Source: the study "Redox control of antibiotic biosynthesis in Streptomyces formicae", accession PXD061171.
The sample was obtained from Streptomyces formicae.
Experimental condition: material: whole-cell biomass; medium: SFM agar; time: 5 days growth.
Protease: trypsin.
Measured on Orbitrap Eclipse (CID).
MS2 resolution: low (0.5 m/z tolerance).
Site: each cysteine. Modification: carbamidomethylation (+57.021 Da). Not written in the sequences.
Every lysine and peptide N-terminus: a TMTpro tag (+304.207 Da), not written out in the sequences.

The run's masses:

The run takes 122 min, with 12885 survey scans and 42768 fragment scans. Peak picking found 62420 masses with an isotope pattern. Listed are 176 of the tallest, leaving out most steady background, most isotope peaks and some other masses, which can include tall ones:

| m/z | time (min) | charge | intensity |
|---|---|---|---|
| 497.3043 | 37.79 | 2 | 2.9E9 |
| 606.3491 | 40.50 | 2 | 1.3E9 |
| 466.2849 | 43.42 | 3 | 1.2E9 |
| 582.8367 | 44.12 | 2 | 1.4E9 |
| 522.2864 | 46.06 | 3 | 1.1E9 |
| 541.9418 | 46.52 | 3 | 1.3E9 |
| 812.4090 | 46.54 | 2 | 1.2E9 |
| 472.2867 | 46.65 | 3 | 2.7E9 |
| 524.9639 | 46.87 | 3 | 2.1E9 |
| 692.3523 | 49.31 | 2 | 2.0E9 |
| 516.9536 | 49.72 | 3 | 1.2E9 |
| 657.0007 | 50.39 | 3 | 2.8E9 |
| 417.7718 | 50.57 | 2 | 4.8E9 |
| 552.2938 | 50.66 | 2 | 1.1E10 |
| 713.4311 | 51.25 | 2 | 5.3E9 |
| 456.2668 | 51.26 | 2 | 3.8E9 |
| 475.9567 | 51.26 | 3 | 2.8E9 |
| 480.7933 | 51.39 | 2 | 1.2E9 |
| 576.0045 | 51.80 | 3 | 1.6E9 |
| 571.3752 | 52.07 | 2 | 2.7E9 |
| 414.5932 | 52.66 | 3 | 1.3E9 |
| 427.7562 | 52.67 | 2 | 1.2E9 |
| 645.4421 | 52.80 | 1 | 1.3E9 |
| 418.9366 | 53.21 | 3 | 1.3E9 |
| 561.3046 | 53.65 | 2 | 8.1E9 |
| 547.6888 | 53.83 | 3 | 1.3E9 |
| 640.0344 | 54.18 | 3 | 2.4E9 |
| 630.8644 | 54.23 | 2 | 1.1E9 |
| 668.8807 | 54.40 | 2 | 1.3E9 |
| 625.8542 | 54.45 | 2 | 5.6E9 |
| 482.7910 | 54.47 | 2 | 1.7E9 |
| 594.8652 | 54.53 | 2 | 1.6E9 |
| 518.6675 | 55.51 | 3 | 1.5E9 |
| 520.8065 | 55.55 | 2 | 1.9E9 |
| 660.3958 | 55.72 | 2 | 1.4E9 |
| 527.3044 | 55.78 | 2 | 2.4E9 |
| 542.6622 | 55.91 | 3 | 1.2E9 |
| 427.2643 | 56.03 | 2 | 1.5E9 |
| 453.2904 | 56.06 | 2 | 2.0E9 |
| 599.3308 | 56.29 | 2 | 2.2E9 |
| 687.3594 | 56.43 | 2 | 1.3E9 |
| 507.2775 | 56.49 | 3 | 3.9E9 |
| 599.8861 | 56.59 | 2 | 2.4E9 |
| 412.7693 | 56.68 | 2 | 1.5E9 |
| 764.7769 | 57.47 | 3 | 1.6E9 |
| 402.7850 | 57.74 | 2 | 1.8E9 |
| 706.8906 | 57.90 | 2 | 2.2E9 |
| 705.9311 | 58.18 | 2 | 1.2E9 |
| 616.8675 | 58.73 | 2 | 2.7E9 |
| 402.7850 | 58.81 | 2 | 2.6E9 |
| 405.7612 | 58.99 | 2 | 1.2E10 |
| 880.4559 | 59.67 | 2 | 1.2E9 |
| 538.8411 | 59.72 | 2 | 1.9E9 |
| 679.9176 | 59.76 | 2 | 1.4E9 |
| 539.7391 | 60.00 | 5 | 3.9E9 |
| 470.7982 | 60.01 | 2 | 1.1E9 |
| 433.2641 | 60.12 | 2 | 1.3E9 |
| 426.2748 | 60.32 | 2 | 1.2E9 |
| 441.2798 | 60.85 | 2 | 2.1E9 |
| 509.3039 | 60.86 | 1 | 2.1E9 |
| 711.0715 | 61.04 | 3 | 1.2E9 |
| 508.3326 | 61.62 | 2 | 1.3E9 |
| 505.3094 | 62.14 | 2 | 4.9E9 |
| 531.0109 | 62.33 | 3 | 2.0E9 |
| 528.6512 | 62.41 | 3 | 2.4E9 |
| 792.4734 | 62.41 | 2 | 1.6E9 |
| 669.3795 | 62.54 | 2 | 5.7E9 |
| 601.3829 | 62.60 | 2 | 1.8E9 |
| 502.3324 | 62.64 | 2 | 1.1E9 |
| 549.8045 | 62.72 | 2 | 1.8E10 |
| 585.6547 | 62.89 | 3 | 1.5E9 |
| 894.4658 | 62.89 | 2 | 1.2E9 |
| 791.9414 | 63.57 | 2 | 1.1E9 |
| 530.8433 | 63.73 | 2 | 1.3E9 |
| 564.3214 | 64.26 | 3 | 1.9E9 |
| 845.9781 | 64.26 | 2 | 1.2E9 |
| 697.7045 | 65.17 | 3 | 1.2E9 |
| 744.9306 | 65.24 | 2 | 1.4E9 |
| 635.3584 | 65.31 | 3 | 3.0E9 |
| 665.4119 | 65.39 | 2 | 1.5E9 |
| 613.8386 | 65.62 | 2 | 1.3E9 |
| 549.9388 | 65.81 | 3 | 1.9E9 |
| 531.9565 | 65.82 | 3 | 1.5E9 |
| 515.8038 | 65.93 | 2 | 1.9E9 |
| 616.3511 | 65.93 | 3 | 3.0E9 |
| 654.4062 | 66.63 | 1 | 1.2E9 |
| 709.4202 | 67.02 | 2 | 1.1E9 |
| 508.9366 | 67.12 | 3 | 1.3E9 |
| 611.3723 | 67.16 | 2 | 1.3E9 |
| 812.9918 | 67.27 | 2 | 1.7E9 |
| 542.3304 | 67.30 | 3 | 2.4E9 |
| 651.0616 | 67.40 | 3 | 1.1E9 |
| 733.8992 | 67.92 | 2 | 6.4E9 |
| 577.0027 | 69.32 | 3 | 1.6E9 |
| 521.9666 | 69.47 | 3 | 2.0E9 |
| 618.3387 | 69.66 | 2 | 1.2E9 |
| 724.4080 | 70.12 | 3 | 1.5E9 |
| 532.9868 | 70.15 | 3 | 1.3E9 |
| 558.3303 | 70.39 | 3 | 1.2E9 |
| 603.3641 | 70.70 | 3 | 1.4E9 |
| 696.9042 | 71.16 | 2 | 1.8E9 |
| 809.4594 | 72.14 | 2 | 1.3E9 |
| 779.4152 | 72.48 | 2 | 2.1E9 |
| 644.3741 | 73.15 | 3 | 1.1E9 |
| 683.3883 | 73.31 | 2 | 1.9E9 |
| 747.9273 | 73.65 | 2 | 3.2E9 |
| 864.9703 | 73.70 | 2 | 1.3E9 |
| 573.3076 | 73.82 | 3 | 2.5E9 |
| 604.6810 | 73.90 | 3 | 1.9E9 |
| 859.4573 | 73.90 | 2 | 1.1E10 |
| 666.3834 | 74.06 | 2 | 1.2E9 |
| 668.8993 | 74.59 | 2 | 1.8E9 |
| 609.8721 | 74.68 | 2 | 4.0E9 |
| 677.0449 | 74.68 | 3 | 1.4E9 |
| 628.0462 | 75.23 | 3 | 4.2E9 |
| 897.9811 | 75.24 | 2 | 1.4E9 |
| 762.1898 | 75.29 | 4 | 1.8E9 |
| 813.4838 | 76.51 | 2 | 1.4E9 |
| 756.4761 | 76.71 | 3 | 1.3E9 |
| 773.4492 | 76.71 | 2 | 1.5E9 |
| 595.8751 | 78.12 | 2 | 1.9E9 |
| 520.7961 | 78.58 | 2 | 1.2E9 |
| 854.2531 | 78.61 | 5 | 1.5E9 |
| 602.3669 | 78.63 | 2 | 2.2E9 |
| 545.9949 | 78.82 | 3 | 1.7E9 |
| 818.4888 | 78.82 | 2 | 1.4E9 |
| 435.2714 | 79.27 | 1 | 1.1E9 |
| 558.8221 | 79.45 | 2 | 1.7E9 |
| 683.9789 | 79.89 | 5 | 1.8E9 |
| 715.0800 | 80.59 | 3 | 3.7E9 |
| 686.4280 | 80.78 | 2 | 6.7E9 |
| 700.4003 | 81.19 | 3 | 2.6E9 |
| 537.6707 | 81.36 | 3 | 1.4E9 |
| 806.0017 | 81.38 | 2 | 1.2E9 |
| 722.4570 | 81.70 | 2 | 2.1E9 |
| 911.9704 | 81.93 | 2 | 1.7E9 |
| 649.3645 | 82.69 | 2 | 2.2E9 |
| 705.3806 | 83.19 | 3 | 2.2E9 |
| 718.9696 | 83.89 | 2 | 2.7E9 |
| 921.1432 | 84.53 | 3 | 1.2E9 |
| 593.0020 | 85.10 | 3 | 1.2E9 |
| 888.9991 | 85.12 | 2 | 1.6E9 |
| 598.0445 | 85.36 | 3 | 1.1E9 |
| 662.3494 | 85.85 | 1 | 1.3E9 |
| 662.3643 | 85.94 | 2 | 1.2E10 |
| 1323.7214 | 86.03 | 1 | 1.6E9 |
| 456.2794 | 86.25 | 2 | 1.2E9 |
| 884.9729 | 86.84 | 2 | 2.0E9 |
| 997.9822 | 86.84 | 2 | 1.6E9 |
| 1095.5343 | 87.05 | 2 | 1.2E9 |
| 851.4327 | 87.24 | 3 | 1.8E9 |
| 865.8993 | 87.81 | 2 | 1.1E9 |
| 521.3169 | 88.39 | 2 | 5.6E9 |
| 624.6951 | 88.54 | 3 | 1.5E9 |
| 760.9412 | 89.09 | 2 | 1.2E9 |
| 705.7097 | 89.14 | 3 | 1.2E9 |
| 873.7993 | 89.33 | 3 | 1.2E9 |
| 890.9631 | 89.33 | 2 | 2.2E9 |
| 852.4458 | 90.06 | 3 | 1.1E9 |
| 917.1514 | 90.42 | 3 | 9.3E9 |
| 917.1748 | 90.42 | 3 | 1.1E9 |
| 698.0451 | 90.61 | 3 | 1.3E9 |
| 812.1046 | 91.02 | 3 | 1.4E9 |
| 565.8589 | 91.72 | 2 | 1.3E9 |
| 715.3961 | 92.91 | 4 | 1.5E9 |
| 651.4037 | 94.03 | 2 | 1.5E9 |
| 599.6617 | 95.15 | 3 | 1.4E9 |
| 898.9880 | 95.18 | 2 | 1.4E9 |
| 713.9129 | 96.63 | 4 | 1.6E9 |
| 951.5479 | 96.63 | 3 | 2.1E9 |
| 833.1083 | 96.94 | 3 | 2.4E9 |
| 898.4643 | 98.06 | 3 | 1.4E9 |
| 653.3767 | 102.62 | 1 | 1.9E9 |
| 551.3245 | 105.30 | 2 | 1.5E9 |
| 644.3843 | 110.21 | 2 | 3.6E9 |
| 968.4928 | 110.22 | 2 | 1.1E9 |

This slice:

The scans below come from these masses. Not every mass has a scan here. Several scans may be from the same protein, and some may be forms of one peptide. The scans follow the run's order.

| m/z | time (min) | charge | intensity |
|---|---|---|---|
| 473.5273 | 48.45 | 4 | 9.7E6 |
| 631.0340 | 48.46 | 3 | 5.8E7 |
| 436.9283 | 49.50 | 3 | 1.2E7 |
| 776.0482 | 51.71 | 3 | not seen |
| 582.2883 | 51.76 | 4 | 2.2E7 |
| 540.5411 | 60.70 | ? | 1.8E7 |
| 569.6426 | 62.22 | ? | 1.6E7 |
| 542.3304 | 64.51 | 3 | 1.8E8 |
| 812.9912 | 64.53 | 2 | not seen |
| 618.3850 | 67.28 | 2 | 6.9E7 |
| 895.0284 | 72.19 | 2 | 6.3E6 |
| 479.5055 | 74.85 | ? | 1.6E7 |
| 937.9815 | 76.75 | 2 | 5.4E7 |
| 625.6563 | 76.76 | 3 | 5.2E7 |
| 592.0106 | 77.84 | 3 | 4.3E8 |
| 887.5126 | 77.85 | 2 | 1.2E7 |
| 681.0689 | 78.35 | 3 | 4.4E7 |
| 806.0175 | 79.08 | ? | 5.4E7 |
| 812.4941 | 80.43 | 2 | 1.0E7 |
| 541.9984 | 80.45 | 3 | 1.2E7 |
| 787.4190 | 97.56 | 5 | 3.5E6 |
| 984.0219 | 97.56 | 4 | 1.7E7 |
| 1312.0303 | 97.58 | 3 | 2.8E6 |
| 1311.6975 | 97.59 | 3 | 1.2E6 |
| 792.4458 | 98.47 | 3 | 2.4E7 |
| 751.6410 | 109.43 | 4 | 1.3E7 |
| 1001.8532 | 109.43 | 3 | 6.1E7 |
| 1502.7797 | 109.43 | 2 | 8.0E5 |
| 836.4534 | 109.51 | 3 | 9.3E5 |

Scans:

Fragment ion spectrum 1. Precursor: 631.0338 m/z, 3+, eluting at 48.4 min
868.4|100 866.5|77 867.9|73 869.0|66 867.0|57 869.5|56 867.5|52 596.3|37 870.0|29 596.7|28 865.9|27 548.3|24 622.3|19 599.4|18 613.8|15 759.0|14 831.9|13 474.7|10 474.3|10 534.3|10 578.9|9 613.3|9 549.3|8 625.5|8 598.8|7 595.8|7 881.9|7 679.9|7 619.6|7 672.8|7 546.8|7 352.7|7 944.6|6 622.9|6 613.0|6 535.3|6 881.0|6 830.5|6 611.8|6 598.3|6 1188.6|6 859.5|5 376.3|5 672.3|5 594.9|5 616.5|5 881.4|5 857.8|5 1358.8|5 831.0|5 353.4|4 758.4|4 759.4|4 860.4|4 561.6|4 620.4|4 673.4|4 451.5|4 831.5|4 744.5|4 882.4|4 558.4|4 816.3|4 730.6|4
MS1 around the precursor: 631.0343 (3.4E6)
Potential peptides:
1) ASAPLAENERPK (0.70)
Fragment matches:
y2 548.3
y8-H2O^2+ or y8-NH3^2+ 622.3
y5^2+ 474.7
b3 534.3
b4-H2O 613.3
y2 M+1 549.3
y3^2+ 352.7
b7 944.6
b1 376.3
b10^2+ 672.3
y11^2+ 758.4
y1 451.5
b5 744.5

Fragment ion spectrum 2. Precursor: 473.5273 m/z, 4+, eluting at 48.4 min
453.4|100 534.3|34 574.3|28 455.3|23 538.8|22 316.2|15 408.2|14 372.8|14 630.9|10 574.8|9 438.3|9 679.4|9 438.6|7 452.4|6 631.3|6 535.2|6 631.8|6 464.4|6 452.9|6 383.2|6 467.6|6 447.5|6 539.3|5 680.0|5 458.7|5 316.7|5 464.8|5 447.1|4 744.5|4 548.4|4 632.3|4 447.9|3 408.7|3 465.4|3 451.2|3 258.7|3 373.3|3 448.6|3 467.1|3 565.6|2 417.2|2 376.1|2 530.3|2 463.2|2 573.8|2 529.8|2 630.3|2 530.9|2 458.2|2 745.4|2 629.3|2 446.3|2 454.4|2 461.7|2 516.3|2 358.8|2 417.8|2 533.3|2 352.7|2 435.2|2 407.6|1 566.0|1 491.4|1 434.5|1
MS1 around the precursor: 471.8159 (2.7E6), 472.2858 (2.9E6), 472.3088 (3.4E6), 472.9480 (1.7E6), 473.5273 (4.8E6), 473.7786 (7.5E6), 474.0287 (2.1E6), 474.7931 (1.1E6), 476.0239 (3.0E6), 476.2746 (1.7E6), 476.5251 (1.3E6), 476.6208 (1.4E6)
Potential peptides:
1) ASAPLAENERPK (0.99)
Fragment matches:
y9^3+ 453.4
b3 534.3
y7^2+ 574.3
y6^2+ 538.8
b4^2+ 316.2
b6^2+ 408.2
b5^2+ 372.8
y8^2+ 630.9
y9^2+ 679.4
b4 631.3
b3 M+1 535.2
b5 744.5
y2 548.4
y1 451.2
b1 376.1
b2 463.2
b5 M+1 745.4

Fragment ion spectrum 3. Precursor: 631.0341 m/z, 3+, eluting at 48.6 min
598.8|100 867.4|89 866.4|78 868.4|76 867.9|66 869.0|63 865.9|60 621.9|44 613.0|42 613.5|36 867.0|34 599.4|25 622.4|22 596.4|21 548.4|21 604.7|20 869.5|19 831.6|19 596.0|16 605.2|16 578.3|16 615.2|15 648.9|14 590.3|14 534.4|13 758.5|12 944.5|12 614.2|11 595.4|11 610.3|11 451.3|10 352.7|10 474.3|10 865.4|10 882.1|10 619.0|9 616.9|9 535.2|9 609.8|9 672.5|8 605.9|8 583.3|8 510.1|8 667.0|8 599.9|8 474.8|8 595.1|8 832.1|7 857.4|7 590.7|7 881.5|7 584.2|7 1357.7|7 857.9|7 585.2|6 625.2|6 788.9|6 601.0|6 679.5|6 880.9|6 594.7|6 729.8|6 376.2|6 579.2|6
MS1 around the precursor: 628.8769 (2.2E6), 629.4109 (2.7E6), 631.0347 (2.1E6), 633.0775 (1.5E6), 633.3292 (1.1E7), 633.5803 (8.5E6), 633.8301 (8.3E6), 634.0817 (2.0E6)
Same neutral mass as scan 2, in a different charge state and at about the same time. Recurring here: that scan's b1, b3, y1, y2 and y9^2+.
Potential peptides:
1) ASAPLAENERPK (0.65)
Fragment matches:
y8-H2O^2+ 621.9
b4-H2O 613.5
y2 548.4
b3 534.4
y11^2+ 758.5
b7 944.5
y1 451.3
y3^2+ 352.7
y5^2+ 474.3
b10^2+ 672.5
y9 1357.7
parent-H2O^3+ 625.2
y9^2+ 679.5
b1 376.2

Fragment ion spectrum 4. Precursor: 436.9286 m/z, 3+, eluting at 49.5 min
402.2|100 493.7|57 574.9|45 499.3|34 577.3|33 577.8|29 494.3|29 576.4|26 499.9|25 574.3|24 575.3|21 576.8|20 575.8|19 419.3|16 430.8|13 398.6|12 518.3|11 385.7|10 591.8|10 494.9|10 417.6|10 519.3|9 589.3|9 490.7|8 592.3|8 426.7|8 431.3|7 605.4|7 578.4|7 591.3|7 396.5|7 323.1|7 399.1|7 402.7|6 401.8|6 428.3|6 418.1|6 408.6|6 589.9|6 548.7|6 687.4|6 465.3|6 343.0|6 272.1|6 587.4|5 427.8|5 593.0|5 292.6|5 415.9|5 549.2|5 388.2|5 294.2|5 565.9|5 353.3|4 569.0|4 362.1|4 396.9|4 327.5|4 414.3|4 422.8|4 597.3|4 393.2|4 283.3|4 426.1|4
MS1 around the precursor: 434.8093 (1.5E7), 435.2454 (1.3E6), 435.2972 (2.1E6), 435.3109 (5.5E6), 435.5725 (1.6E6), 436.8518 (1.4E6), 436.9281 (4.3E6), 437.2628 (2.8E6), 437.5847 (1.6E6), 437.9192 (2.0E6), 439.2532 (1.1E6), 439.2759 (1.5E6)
Potential peptides:
1) NVSLYRPR (0.95)
Fragment matches:
a3 577.3
b1 419.3
b2 518.3
b3 605.4
y4 591.3
y3 428.3
y2 272.1

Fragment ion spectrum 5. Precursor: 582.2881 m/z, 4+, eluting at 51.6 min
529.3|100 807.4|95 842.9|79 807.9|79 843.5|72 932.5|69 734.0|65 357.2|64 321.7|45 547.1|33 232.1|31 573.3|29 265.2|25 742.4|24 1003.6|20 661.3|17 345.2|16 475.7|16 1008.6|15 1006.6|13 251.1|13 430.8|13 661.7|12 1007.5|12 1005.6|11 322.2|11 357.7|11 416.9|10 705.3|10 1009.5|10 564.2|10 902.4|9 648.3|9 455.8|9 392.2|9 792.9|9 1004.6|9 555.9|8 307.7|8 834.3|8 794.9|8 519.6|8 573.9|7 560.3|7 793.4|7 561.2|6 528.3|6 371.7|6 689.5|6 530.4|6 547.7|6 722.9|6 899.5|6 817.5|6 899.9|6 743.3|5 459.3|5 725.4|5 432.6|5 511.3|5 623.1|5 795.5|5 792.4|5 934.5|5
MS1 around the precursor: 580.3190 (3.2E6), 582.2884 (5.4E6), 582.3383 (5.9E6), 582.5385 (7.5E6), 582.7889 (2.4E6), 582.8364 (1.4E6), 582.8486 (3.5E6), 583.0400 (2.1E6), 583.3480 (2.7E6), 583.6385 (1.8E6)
Potential peptides:
1) SHLAFGSGPHECPGQDIGR (0.99)
Fragment matches:
b2 529.3
y15^2+ 807.4
y16^2+ 842.9
y14^2+ 734.0
b4^2+ 357.2
b3^2+ 321.7
y2 232.1
b2^2+ 265.2
y7 742.4
y3 345.2
b5^2+ 430.8
y12^2+ or b16^3+ 661.7
y13^2+ 705.3
y8 902.4
b10^2+ 648.3
b1 392.2
b12^2+ 792.9
y7^2+ 371.7
b2 M+1 530.4
y7 M+1 743.3
b6^2+ 459.3
b2-H2O 511.3

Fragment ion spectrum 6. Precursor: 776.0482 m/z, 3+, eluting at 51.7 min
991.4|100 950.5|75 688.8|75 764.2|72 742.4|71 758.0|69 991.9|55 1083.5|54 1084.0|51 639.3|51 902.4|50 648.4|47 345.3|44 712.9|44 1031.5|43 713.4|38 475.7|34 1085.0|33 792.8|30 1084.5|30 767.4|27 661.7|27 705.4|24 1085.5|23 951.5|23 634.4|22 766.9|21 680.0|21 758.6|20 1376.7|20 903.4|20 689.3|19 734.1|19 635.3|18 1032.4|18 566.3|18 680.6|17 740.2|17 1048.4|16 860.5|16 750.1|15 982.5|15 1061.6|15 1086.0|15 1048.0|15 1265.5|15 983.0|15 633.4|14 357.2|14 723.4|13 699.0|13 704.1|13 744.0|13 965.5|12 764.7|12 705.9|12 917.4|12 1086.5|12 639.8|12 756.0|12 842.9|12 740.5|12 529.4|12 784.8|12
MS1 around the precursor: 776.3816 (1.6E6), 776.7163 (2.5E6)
The same neutral mass as scan 5, in a different charge state and at about the same time. The peaks in common include that scan's b10^2+, b12^2+, y3, y7, y8, y13^2+, y14^2+ and y16^2+.
Potential peptides:
1) SHLAFGSGPHECPGQDIGR (0.99)
Fragment matches:
b16^2+ 991.4
y7 742.4
y8 902.4
b10^2+ 648.4
y3 345.3
b11^2+ 712.9
y9 1031.5
b11^3+ 475.7
b12^2+ 792.8
y13^2+ 705.4
y8 M+1 903.4
y14^2+ 734.1
y9 M+1 1032.4
b5 860.5
b16-H2O^2+ 982.5
b8 1061.6
b17^2+ 1048.0
y11 1265.5
y11^2+ 633.4
b4^2+ 357.2
b6 917.4
y16^2+ 842.9
b2 529.4

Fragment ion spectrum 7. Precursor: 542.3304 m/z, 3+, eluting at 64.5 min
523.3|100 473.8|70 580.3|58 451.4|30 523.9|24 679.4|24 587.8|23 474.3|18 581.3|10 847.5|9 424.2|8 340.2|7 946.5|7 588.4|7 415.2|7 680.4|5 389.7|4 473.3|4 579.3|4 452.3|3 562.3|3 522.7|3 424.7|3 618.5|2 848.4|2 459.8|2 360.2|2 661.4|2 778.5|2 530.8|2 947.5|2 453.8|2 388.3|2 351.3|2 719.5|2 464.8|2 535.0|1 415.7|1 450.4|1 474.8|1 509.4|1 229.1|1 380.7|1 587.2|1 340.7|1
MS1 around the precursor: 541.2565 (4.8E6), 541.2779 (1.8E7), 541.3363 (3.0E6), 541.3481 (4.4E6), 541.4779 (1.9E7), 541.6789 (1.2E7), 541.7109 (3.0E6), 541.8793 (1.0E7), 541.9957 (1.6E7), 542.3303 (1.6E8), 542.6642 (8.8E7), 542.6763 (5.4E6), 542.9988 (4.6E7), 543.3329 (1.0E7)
Potential peptides:
1) ELATQVVEK (0.99)
Fragment matches:
b7^2+ 523.3
b6^2+ 473.8
y2 580.3
y1 451.4
y3 679.4
y2 M+1 581.3
b5 847.5
b5^2+ 424.2
y3^2+ 340.2
b6 946.5
b5-H2O^2+ 415.2
y3 M+1 680.4
y4^2+ 389.7
y1 M+1 452.3
y2-H2O 562.3
b3 618.5
b5 M+1 848.4
b4^2+ 360.2
y3-H2O 661.4
y4 778.5
b6 M+1 947.5

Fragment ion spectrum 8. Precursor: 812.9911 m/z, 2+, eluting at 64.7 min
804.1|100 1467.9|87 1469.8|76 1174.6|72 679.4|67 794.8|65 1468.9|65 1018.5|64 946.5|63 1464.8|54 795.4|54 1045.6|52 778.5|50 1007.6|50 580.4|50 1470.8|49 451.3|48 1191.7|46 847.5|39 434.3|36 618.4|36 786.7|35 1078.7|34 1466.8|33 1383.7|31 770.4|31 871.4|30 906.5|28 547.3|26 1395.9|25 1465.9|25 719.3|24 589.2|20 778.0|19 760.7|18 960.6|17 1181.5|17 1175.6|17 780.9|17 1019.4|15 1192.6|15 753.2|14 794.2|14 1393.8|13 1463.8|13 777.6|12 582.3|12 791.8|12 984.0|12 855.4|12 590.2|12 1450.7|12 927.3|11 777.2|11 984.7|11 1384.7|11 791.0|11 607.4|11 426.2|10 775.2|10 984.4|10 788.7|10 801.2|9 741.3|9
The same neutral mass as scan 7, at another charge and at about the same time. Recurring here: scan 7's b3, b5, b6, y1, y2, y3 and y4.
Potential peptides:
1) ELATQVVEK (0.99)
Fragment matches:
parent-H2O^2+ 804.1
b8 1174.6
y3 679.4
b6 946.5
b7 1045.6
y4 778.5
y6 1007.6
y2 580.4
y1 451.3
y8 1191.7
b5 847.5
b1 434.3
b3 618.4
y7 1078.7
y5 906.5
b2 547.3
b4 719.3
b8 M+1 1175.6
y8 M+1 1192.6

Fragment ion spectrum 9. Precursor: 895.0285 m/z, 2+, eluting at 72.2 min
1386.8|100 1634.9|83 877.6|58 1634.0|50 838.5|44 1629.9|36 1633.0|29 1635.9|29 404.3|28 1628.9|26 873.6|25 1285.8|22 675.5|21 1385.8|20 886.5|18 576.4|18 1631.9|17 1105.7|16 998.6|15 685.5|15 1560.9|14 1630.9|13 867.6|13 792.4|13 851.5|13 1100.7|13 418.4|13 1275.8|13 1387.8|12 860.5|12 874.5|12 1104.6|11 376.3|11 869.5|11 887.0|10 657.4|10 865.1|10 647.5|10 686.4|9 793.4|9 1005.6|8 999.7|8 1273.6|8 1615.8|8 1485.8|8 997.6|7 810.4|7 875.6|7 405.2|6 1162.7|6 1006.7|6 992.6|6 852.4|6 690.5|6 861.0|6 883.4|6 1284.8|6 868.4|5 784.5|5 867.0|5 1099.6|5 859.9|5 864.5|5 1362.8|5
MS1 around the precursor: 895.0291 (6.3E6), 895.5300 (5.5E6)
Potential peptides:
1) VTGQTTLVGLSGPVR (0.80)
Fragment matches:
b1 404.3
y14 1385.8
y10 998.6
y7 685.5
b8 1104.6
a1 376.3
b7 1005.6
y10 M+1 999.7
b1 M+1 405.2
b7 M+1 1006.7
b4 690.5
y13 1284.8
y8 784.5
y11 1099.6
a6 864.5

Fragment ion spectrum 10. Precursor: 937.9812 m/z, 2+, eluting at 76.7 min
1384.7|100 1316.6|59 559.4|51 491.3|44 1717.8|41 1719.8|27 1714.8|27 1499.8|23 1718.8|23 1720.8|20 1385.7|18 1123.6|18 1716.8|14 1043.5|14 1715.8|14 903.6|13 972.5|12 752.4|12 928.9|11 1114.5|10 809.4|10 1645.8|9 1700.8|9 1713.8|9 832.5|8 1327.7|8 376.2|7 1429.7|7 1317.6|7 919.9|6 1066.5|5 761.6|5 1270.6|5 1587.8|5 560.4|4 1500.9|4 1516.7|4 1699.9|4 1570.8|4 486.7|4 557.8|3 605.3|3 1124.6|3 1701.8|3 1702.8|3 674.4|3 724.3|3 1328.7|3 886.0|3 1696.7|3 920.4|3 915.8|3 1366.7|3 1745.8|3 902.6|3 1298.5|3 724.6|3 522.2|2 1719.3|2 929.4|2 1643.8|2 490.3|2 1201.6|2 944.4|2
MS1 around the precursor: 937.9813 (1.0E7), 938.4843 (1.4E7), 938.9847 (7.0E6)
Potential peptides:
1) ADGGFGYAASDLSAIR (0.99)
Fragment matches:
y14 1384.7
b11 1316.6
y5 559.4
b2 491.3
y15 1499.8
y14 M+1 1385.7
y11 1123.6
b8 1043.5
y9 903.6
b7 972.5
b5 752.4
parent-H2O^2+ 928.9
b9 1114.5
b6 809.4
b15 1700.8
y8 832.5
y13 1327.7
b1 376.2
b12 1429.7
b11 M+1 1317.6
y10 1066.5
y7 761.6
y12 1270.6
b14 1587.8
y5 M+1 560.4
y15 M+1 1500.9
b13 1516.7
b14-NH3 1570.8
b4 605.3
y11 M+1 1124.6
b15 M+1 1701.8
y6 674.4
y13 M+1 1328.7
y14-H2O 1366.7
b10 1201.6
a7 944.4

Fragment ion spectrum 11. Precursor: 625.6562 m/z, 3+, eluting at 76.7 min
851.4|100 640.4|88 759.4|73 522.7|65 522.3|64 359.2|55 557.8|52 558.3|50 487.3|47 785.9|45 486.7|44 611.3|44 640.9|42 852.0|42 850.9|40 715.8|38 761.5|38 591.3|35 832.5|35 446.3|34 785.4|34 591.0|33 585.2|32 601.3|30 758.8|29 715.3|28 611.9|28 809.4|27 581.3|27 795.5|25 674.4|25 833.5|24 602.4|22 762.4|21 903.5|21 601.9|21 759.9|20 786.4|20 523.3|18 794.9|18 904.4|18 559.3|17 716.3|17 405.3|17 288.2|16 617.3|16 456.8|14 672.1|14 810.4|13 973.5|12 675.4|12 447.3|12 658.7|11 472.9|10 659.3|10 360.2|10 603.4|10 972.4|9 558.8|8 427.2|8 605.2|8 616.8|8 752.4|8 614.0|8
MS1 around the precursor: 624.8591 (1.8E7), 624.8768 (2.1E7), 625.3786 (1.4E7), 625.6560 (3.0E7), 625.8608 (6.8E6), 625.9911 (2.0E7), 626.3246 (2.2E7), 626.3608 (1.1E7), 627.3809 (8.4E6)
Same neutral mass as scan 10, at another charge and at about the same time. Recurring here: that scan's b4, b5, b6, b7, y6, y7, y8 and y9.
Potential peptides:
1) ADGGFGYAASDLSAIR (0.90)
Fragment matches:
b8^2+ 522.7
y3 359.2
b9^2+ 557.8
b15^2+ 850.9
b12^2+ 715.8
y7 761.5
y8 832.5
y4 446.3
b10^2+ 601.3
b13^2+ 758.8
b6 809.4
y6 674.4
y8 M+1 833.5
y7 M+1 762.4
y9 903.5
y2 288.2
b6 M+1 810.4
y6 M+1 675.4
y4 M+1 447.3
y3 M+1 360.2
b7 972.4
b4 605.2
b5 752.4

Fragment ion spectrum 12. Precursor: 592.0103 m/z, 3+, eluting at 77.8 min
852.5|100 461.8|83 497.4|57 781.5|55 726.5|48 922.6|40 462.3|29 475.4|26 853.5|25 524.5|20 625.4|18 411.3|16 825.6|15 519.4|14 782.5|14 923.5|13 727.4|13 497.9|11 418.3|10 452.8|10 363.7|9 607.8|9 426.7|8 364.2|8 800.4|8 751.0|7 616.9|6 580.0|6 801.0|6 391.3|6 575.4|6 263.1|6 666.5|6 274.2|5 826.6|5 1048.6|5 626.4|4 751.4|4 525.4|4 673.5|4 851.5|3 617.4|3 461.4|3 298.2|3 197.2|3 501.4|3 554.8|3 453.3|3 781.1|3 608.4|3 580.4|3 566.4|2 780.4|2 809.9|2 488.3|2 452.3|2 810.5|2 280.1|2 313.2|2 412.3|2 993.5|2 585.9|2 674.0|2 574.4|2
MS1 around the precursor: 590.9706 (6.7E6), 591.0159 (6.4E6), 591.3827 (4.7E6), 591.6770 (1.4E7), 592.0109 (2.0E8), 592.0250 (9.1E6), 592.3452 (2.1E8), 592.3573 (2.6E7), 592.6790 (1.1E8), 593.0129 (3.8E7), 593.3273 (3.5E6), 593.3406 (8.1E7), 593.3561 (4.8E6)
Potential peptides:
1) LTFDAPVTTLHVR (0.99)
Fragment matches:
b5 852.5
y8^2+ 461.8
y9^2+ 497.4
b4 781.5
y6 726.5
y8 922.6
b6^2+ 475.4
b5 M+1 853.5
y4 524.5
y5 625.4
y3 411.3
y7 825.6
b2 519.4
b4 M+1 782.5
y8 M+1 923.5
y6 M+1 727.4
b1 418.3
y8-H2O^2+ 452.8
y6^2+ 363.7
b12^2+ 800.4
b11^2+ 751.0
b9-H2O^2+ 616.9
b8^2+ 575.4
b3 666.5
y2 274.2
y7 M+1 826.6
b7 1048.6
y5 M+1 626.4
y4 M+1 525.4
b10-H2O^2+ 673.5
b2-H2O 501.4
y10^2+ 554.8
y5-NH3 608.4
b8-H2O^2+ 566.4
y5^2+ 313.2
y3 M+1 412.3
y9 993.5

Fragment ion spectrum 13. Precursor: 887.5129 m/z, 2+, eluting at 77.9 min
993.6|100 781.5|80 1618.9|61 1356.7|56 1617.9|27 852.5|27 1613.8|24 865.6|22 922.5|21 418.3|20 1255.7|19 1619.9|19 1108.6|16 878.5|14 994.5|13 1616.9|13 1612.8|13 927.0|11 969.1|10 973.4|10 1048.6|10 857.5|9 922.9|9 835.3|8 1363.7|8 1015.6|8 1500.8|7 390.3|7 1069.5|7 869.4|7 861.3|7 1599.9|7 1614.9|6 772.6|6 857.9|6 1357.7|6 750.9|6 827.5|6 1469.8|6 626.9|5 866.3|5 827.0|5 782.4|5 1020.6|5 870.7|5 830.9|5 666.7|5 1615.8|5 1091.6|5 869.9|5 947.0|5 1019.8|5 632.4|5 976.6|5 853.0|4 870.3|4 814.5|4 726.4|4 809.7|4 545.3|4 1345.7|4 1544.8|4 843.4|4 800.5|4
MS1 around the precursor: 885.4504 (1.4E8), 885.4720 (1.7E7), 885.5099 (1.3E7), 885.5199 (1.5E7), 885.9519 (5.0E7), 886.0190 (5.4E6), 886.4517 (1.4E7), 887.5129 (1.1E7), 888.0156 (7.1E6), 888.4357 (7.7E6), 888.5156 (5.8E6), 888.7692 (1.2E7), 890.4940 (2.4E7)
Same neutral mass as scan 12, in a different charge state and at about the same time. Recurring here: that scan's b1, b4, b5, b7, y6, y8 and y9.
Potential peptides:
1) LTFDAPVTTLHVR (0.99)
Fragment matches:
y9 993.6
b4 781.5
y12 1356.7
b5 852.5
y8 922.5
b1 418.3
y11 1255.7
y10 1108.6
parent-H2O^2+ 878.5
y9 M+1 994.5
b7 1048.6
b10 1363.7
b11 1500.8
a1 390.3
b12 1599.9
y12 M+1 1357.7
b4 M+1 782.4
y10-NH3 1091.6
y9-NH3 976.6
y6 726.4
b10-H2O 1345.7

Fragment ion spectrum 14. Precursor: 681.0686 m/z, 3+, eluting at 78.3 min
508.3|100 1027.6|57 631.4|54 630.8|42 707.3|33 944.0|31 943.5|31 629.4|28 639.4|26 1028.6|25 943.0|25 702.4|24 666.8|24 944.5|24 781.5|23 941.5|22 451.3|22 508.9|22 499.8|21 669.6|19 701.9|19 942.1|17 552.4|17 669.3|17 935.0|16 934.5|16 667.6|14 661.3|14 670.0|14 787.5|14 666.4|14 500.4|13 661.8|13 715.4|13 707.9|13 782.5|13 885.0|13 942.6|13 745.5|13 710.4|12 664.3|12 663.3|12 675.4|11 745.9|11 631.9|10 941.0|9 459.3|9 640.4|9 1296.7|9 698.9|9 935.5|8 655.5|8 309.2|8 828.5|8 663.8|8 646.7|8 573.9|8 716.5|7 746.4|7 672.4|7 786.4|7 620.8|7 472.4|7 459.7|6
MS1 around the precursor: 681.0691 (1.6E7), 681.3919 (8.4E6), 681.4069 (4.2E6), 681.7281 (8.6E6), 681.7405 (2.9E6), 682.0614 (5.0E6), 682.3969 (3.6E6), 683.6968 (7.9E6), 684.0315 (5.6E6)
Potential peptides:
1) VRFPEVLDAASTK (0.99)
Fragment matches:
b8^2+ 630.8
b3 707.3
y3 639.4
b9^2+ 666.8
y5 781.5
y1 451.3
b10^2+ 701.9
y2 552.4
y5 M+1 782.5
b11^2+ 745.5
y4 710.4
parent-H2O^3+ 675.4
y3 M+1 640.4
b4-H2O 786.4

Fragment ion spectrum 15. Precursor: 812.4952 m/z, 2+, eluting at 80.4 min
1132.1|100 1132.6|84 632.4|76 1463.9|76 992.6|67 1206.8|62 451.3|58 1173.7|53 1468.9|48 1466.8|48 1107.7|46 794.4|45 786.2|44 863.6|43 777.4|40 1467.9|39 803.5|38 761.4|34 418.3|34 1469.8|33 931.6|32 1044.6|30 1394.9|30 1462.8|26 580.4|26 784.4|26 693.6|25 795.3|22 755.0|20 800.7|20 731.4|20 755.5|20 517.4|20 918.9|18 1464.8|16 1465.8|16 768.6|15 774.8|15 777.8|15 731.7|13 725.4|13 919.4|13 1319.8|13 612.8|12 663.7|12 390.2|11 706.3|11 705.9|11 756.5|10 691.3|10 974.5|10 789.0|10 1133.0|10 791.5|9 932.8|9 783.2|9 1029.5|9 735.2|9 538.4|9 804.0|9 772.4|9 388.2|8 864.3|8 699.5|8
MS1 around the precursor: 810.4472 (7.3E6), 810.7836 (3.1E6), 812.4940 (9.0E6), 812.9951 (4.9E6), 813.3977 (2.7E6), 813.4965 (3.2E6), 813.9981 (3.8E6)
Potential peptides:
1) LVDEGLLEK (0.99)
Fragment matches:
b3 632.4
y6 992.6
y8 1206.8
y1 451.3
b8 1173.7
y7 1107.7
y5 863.6
parent-H2O^2+ 803.5
b4 761.4
b1 418.3
b6 931.6
b7 1044.6
y2 580.4
y3 693.6
b2 517.4
a1 390.2
y6-H2O 974.5
b6 M+1 932.8

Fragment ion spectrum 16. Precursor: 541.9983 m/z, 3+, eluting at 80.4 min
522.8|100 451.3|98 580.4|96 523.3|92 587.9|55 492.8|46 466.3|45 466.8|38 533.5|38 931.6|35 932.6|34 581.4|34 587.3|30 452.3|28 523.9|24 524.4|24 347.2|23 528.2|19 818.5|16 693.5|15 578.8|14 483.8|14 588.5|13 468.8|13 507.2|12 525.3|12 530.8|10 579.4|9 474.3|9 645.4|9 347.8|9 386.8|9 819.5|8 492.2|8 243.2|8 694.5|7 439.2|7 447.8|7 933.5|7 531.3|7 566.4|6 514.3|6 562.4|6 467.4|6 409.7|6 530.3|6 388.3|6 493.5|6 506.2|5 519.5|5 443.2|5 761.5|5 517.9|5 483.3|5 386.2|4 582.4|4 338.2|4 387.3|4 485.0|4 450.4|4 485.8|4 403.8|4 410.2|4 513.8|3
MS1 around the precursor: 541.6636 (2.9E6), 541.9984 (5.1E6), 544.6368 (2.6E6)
The same neutral mass as scan 15, at another charge and at about the same time. Recurring here: that scan's b4, b6, y1, y2 and y3.
Potential peptides:
1) LVDEGLLEK (0.99)
Fragment matches:
b7^2+ 522.8
y1 451.3
y2 580.4
b6^2+ 466.3
b6 931.6
y2 M+1 581.4
b8^2+ 587.3
y1 M+1 452.3
y3^2+ 347.2
b5 818.5
y3 693.5
b5 M+1 819.5
y3 M+1 694.5
y2-H2O 562.4
b5^2+ 409.7
b4 761.5
y4^2+ 403.8
b7-H2O^2+ 513.8

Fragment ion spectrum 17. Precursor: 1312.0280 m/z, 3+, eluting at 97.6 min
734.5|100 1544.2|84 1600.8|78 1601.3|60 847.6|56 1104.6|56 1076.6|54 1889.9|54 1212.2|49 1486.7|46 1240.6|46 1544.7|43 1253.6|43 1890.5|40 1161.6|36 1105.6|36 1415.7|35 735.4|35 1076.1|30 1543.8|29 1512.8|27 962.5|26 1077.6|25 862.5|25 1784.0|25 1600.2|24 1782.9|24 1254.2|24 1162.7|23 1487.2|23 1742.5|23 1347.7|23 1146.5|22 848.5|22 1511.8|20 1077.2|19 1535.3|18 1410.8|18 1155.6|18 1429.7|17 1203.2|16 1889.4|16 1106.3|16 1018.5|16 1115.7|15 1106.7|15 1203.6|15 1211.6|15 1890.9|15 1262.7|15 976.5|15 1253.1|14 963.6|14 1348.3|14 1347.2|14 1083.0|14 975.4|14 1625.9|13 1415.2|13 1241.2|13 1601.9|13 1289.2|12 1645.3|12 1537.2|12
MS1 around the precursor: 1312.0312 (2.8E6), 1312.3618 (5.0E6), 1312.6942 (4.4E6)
Potential peptides:
1) LEVSEIEGPPLTVTHEDGTLTVAYDDLPWK with an M+1 precursor (0.99)
Fragment matches:
y3 734.5
b26^2+ 1544.2
y26^2+ 1601.3
y4 847.6
b7 or b18^2+ 1104.6
b25^2+ 1486.7
y7 1240.6
b8 1161.6
y23^2+ 1415.7
y3 M+1 735.4
b17^2+ 1076.1
y5 962.5
y6 1077.6
b5 862.5
y13 M+1 1784.0
b27^2+ 1600.2
y13 1782.9
b8 M+1 1162.7
b23^2+ 1347.7
y4 M+1 848.5
y10 1511.8
y9 1410.8
b19^2+ 1155.6
b20^2+ 1211.6
y5 M+1 963.6
y16^2+ 1083.0

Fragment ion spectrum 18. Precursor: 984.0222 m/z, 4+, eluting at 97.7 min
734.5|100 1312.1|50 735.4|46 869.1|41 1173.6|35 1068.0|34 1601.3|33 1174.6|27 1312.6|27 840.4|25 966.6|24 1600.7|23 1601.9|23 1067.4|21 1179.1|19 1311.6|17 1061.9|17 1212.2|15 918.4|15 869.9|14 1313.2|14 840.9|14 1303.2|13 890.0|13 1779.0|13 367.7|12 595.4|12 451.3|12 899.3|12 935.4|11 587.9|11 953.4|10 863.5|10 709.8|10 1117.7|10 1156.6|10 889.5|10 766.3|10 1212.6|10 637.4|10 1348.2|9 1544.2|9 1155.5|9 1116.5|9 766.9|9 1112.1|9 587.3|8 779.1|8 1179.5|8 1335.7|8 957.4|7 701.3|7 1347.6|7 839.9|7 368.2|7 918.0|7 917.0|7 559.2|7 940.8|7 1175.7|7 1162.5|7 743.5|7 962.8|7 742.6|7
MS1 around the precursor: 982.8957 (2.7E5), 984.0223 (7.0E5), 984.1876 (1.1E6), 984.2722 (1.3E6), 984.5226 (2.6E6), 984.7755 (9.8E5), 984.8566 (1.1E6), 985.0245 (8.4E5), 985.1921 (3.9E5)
Potential peptides:
1) LEVSEIEGPPLTVTHEDGTLTVAYDDLPWK (0.90)
Fragment matches:
y3 734.5
b22^2+ 1312.1
y3 M+1 735.4
y18-H2O^2+ 1173.6
y26^3+ 1068.0
y26^2+ 1601.3
y8 1311.6
y1 451.3
y12^2+ 863.5
y2 637.4
b26^2+ 1544.2
b19^2+ 1155.5
b6-H2O 957.4
b23^2+ 1347.6
y3^2+ 368.2
y5 962.8

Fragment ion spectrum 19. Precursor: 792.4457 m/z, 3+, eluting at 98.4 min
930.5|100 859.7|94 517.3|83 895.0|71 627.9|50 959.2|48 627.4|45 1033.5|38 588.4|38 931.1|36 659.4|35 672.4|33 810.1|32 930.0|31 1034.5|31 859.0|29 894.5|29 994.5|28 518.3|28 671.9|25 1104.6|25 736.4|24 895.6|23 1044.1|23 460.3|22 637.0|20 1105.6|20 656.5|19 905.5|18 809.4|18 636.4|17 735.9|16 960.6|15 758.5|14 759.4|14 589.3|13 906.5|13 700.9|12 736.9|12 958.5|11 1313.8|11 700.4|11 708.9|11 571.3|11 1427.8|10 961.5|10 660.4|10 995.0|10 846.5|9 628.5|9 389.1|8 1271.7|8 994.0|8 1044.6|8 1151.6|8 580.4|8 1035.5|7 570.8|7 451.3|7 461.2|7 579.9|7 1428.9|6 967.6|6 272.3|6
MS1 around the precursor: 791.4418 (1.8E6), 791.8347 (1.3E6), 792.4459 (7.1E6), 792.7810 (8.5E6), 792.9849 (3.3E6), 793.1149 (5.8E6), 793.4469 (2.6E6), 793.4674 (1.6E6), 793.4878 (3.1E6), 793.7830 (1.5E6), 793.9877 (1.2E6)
Potential peptides:
1) SVLLEGGPTLAGAFVAAGAVDR (0.99)
Fragment matches:
b17^2+ 930.5
y5 517.3
y11 1033.5
y6 588.4
y7 659.4
y11 M+1 1034.5
b15^2+ 859.0
b16^2+ 894.5
b19^2+ 994.5
y5 M+1 518.3
b11^2+ 671.9
y12 1104.6
b20^2+ 1044.1
y4 460.3
y12 M+1 1105.6
y9 905.5
b14^2+ 809.4
b10^2+ 636.4
b13^2+ 735.9
b7 960.6
y8 758.5
y6 M+1 589.3
y9 M+1 906.5
y10-H2O or b18^2+ 958.5
y15^2+ 708.9
y6-NH3 571.3
b7 M+1 961.5
y7 M+1 660.4
b5 846.5
y3 389.1
b10 1271.7
y4 M+1 461.2
b9^2+ 579.9
y2-H2O 272.3

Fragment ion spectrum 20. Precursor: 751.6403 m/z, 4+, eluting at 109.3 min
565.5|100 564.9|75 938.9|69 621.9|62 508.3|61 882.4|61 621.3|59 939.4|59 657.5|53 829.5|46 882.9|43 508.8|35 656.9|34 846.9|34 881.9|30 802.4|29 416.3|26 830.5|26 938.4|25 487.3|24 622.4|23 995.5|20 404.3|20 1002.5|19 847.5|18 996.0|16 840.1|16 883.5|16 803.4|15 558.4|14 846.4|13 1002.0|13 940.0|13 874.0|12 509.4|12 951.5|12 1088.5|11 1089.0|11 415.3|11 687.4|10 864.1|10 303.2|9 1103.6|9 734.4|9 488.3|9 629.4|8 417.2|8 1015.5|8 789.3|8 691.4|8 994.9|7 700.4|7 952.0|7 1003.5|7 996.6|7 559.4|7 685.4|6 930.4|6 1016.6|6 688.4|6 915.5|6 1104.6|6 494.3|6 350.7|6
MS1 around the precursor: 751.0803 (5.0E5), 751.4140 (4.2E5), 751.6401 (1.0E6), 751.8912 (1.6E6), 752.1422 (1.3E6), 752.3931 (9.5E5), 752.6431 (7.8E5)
Potential peptides:
1) VPQAEWLLADACEITSLDEAALQR (0.99)
Fragment matches:
y17^2+ 938.9
b5 829.5
y15^2+ 846.9
y16^2+ 881.9
y7 802.4
y3 416.3
b5 M+1 830.5
y4 487.3
y18^2+ 995.5
b1 404.3
y9 1002.5
y7 M+1 803.4
y5 558.4
b14^2+ 951.5
y19^2+ 1088.5
y6 687.4
y2 303.2
y10 1103.6
y4 M+1 488.3
b3 629.4
y3 M+1 417.2
b6 1015.5
y14^2+ 789.3
b4 700.4
y9 M+1 1003.5
y5 M+1 559.4
b6 M+1 1016.6
y8 915.5
y10 M+1 1104.6

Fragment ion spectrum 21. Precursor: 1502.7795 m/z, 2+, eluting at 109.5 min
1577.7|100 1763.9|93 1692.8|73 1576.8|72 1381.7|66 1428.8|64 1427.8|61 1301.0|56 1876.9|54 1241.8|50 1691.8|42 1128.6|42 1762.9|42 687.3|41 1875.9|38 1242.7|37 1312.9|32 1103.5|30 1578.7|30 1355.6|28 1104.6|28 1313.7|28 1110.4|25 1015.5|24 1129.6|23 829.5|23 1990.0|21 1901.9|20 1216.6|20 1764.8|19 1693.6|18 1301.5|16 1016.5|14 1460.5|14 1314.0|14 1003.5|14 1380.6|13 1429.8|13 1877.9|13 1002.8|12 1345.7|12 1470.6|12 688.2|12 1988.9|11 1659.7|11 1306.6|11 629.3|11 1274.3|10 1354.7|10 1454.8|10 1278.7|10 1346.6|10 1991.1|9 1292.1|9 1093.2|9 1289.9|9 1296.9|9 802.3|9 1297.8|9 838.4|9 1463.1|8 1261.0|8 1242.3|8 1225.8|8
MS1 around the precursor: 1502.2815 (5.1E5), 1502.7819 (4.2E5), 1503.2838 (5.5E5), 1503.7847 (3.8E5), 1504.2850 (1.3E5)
Potential peptides:
1) VPQAEWLLADACEITSLDEAALQR with an M+1 precursor (0.99)
Fragment matches:
y14 1576.8
b10 M+1 1428.8
b10 1427.8
y23^2+ 1301.0
y17 M+1 1876.9
b8 1241.8
y15 1691.8
b7 1128.6
y16 1762.9
y6 687.3
y17 1875.9
b9 1312.9
y10 1103.5
b9 M+1 1313.7
b6 1015.5
b7 M+1 1129.6
b5 829.5
y11 1216.6
b6 M+1 1016.5
y12 1345.7
y6 M+1 688.2
y18 1988.9
b3 629.3
y12 M+1 1346.6
y7 802.3

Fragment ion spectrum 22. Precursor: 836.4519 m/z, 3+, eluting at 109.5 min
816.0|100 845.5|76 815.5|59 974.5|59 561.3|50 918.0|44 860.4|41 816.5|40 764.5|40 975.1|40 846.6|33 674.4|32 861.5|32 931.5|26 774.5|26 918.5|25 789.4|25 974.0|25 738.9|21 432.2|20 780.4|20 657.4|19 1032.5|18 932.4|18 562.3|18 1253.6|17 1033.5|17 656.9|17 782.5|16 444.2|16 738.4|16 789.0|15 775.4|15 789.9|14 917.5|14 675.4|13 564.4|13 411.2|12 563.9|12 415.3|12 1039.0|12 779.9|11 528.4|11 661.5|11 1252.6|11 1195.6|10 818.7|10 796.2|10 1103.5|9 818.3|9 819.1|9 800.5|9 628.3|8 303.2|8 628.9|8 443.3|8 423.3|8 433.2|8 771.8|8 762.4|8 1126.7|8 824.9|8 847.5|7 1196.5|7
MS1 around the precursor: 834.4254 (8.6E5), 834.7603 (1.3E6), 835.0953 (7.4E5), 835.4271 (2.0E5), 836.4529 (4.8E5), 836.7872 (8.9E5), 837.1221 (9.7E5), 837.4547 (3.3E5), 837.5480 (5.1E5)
Potential peptides:
1) LTAALAPLAEGYTAWLEEQR (0.99)
Fragment matches:
b6 845.5
b14-H2O^2+ 815.5
b16^2+ 974.5
y4 561.3
b15^2+ 918.0
y6 860.4
b6 M+1 846.6
y5 674.4
y7 931.5
b5 774.5
b13^2+ 789.4
y3 432.2
y8 1032.5
y7 M+1 932.4
y4 M+1 562.3
b11^2+ 656.9
b12^2+ 738.4
b5 M+1 775.4
y5 M+1 675.4
b17^2+ 1039.0
b13-H2O^2+ 779.9
b4 661.5
y10 1252.6
y9 1195.6
b10^2+ 628.3
y2 303.2
b6^2+ 423.3
y3 M+1 433.2
b9 1126.7
b14^2+ 824.9
y9 M+1 1196.5

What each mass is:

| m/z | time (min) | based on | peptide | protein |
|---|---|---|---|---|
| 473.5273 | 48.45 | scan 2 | ASAPLAENERPK | Putative cytochrome P450 (A0A291Q4Q3) |
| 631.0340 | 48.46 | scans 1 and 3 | ASAPLAENERPK (uncertain) | Putative cytochrome P450 (A0A291Q4Q3), if the peptide is right |
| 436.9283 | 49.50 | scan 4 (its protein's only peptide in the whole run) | NVSLYRPR | DUF4185 domain-containing protein (A0A291QJM7) (rests on one peptide) |
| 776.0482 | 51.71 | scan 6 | SHLAFGSGPHECPGQDIGR | Putative cytochrome P450 (A0A291Q4Q3) |
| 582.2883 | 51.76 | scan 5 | SHLAFGSGPHECPGQDIGR | Putative cytochrome P450 (A0A291Q4Q3) |
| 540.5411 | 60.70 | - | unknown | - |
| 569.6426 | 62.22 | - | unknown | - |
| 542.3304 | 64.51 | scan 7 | ELATQVVEK | argS |
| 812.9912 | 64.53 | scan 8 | ELATQVVEK | argS |
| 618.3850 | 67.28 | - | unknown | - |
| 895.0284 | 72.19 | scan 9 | VTGQTTLVGLSGPVR (uncertain) | DUF4097 domain-containing protein (A0A291QFY3), if the peptide is right |
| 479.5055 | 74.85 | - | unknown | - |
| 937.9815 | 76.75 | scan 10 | ADGGFGYAASDLSAIR | argS |
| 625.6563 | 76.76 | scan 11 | ADGGFGYAASDLSAIR | argS |
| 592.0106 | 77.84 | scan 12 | LTFDAPVTTLHVR | DUF4097 domain-containing protein (A0A291QFY3) |
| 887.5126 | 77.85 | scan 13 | LTFDAPVTTLHVR | DUF4097 domain-containing protein (A0A291QFY3) |
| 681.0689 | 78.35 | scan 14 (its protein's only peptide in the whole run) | VRFPEVLDAASTK | Ribosomal RNA small subunit methyltransferase E (A0A291Q875) (rests on one peptide) |
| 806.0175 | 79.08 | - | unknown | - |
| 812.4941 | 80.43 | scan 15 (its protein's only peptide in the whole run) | LVDEGLLEK | Transcriptional regulator, HxlR family (A0A291Q1V9) (rests on one peptide) |
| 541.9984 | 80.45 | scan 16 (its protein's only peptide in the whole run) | LVDEGLLEK | Transcriptional regulator, HxlR family (A0A291Q1V9) (rests on one peptide) |
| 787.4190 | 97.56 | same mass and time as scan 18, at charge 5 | LEVSEIEGPPLTVTHEDGTLTVAYDDLPWK | DUF4097 domain-containing protein (A0A291QFY3) |
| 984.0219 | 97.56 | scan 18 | LEVSEIEGPPLTVTHEDGTLTVAYDDLPWK | DUF4097 domain-containing protein (A0A291QFY3) |
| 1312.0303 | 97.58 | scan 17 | LEVSEIEGPPLTVTHEDGTLTVAYDDLPWK with an M+1 precursor | DUF4097 domain-containing protein (A0A291QFY3) |
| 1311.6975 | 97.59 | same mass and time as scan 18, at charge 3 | LEVSEIEGPPLTVTHEDGTLTVAYDDLPWK | DUF4097 domain-containing protein (A0A291QFY3) |
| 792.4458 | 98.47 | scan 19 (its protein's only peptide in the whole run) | SVLLEGGPTLAGAFVAAGAVDR | Riboflavin biosynthesis protein RibD (A0A291Q3M6) (rests on one peptide) |
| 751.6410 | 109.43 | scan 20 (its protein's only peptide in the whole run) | VPQAEWLLADACEITSLDEAALQR | TrkA family potassium uptake protein (A0ABY3WHW6) (rests on one peptide) |
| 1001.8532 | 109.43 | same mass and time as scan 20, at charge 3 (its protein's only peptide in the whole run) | VPQAEWLLADACEITSLDEAALQR | TrkA family potassium uptake protein (A0ABY3WHW6) (rests on one peptide) |
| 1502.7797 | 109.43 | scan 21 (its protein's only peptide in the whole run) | VPQAEWLLADACEITSLDEAALQR with an M+1 precursor | TrkA family potassium uptake protein (A0ABY3WHW6) (rests on one peptide) |
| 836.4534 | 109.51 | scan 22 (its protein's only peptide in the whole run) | LTAALAPLAEGYTAWLEEQR | Superfamily II DNA and RNA helicase (A0A291QGX1) (rests on one peptide) |

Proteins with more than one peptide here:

- Scans 2, 5 and 6: 2 peptides of Putative cytochrome P450 (KY5_1426c, A0A291Q4Q3). These scans cover residues 359-377 and 467-478 of its 491 residues. Scans 1 and 3 may belong here too.
- Scans 7, 8, 10 and 11: 2 peptides of Arginine--tRNA ligase (argS, A0A291QCZ5). These scans cover residues 59-67 and 317-332 of its 587 residues.
- Scans 12, 13, 17 and 18: 2 peptides of DUF4097 domain-containing protein (KY5_5408c, A0A291QFY3). These scans cover residues 12-24 and 42-71 of its 313 residues. Scan 9 may belong here too.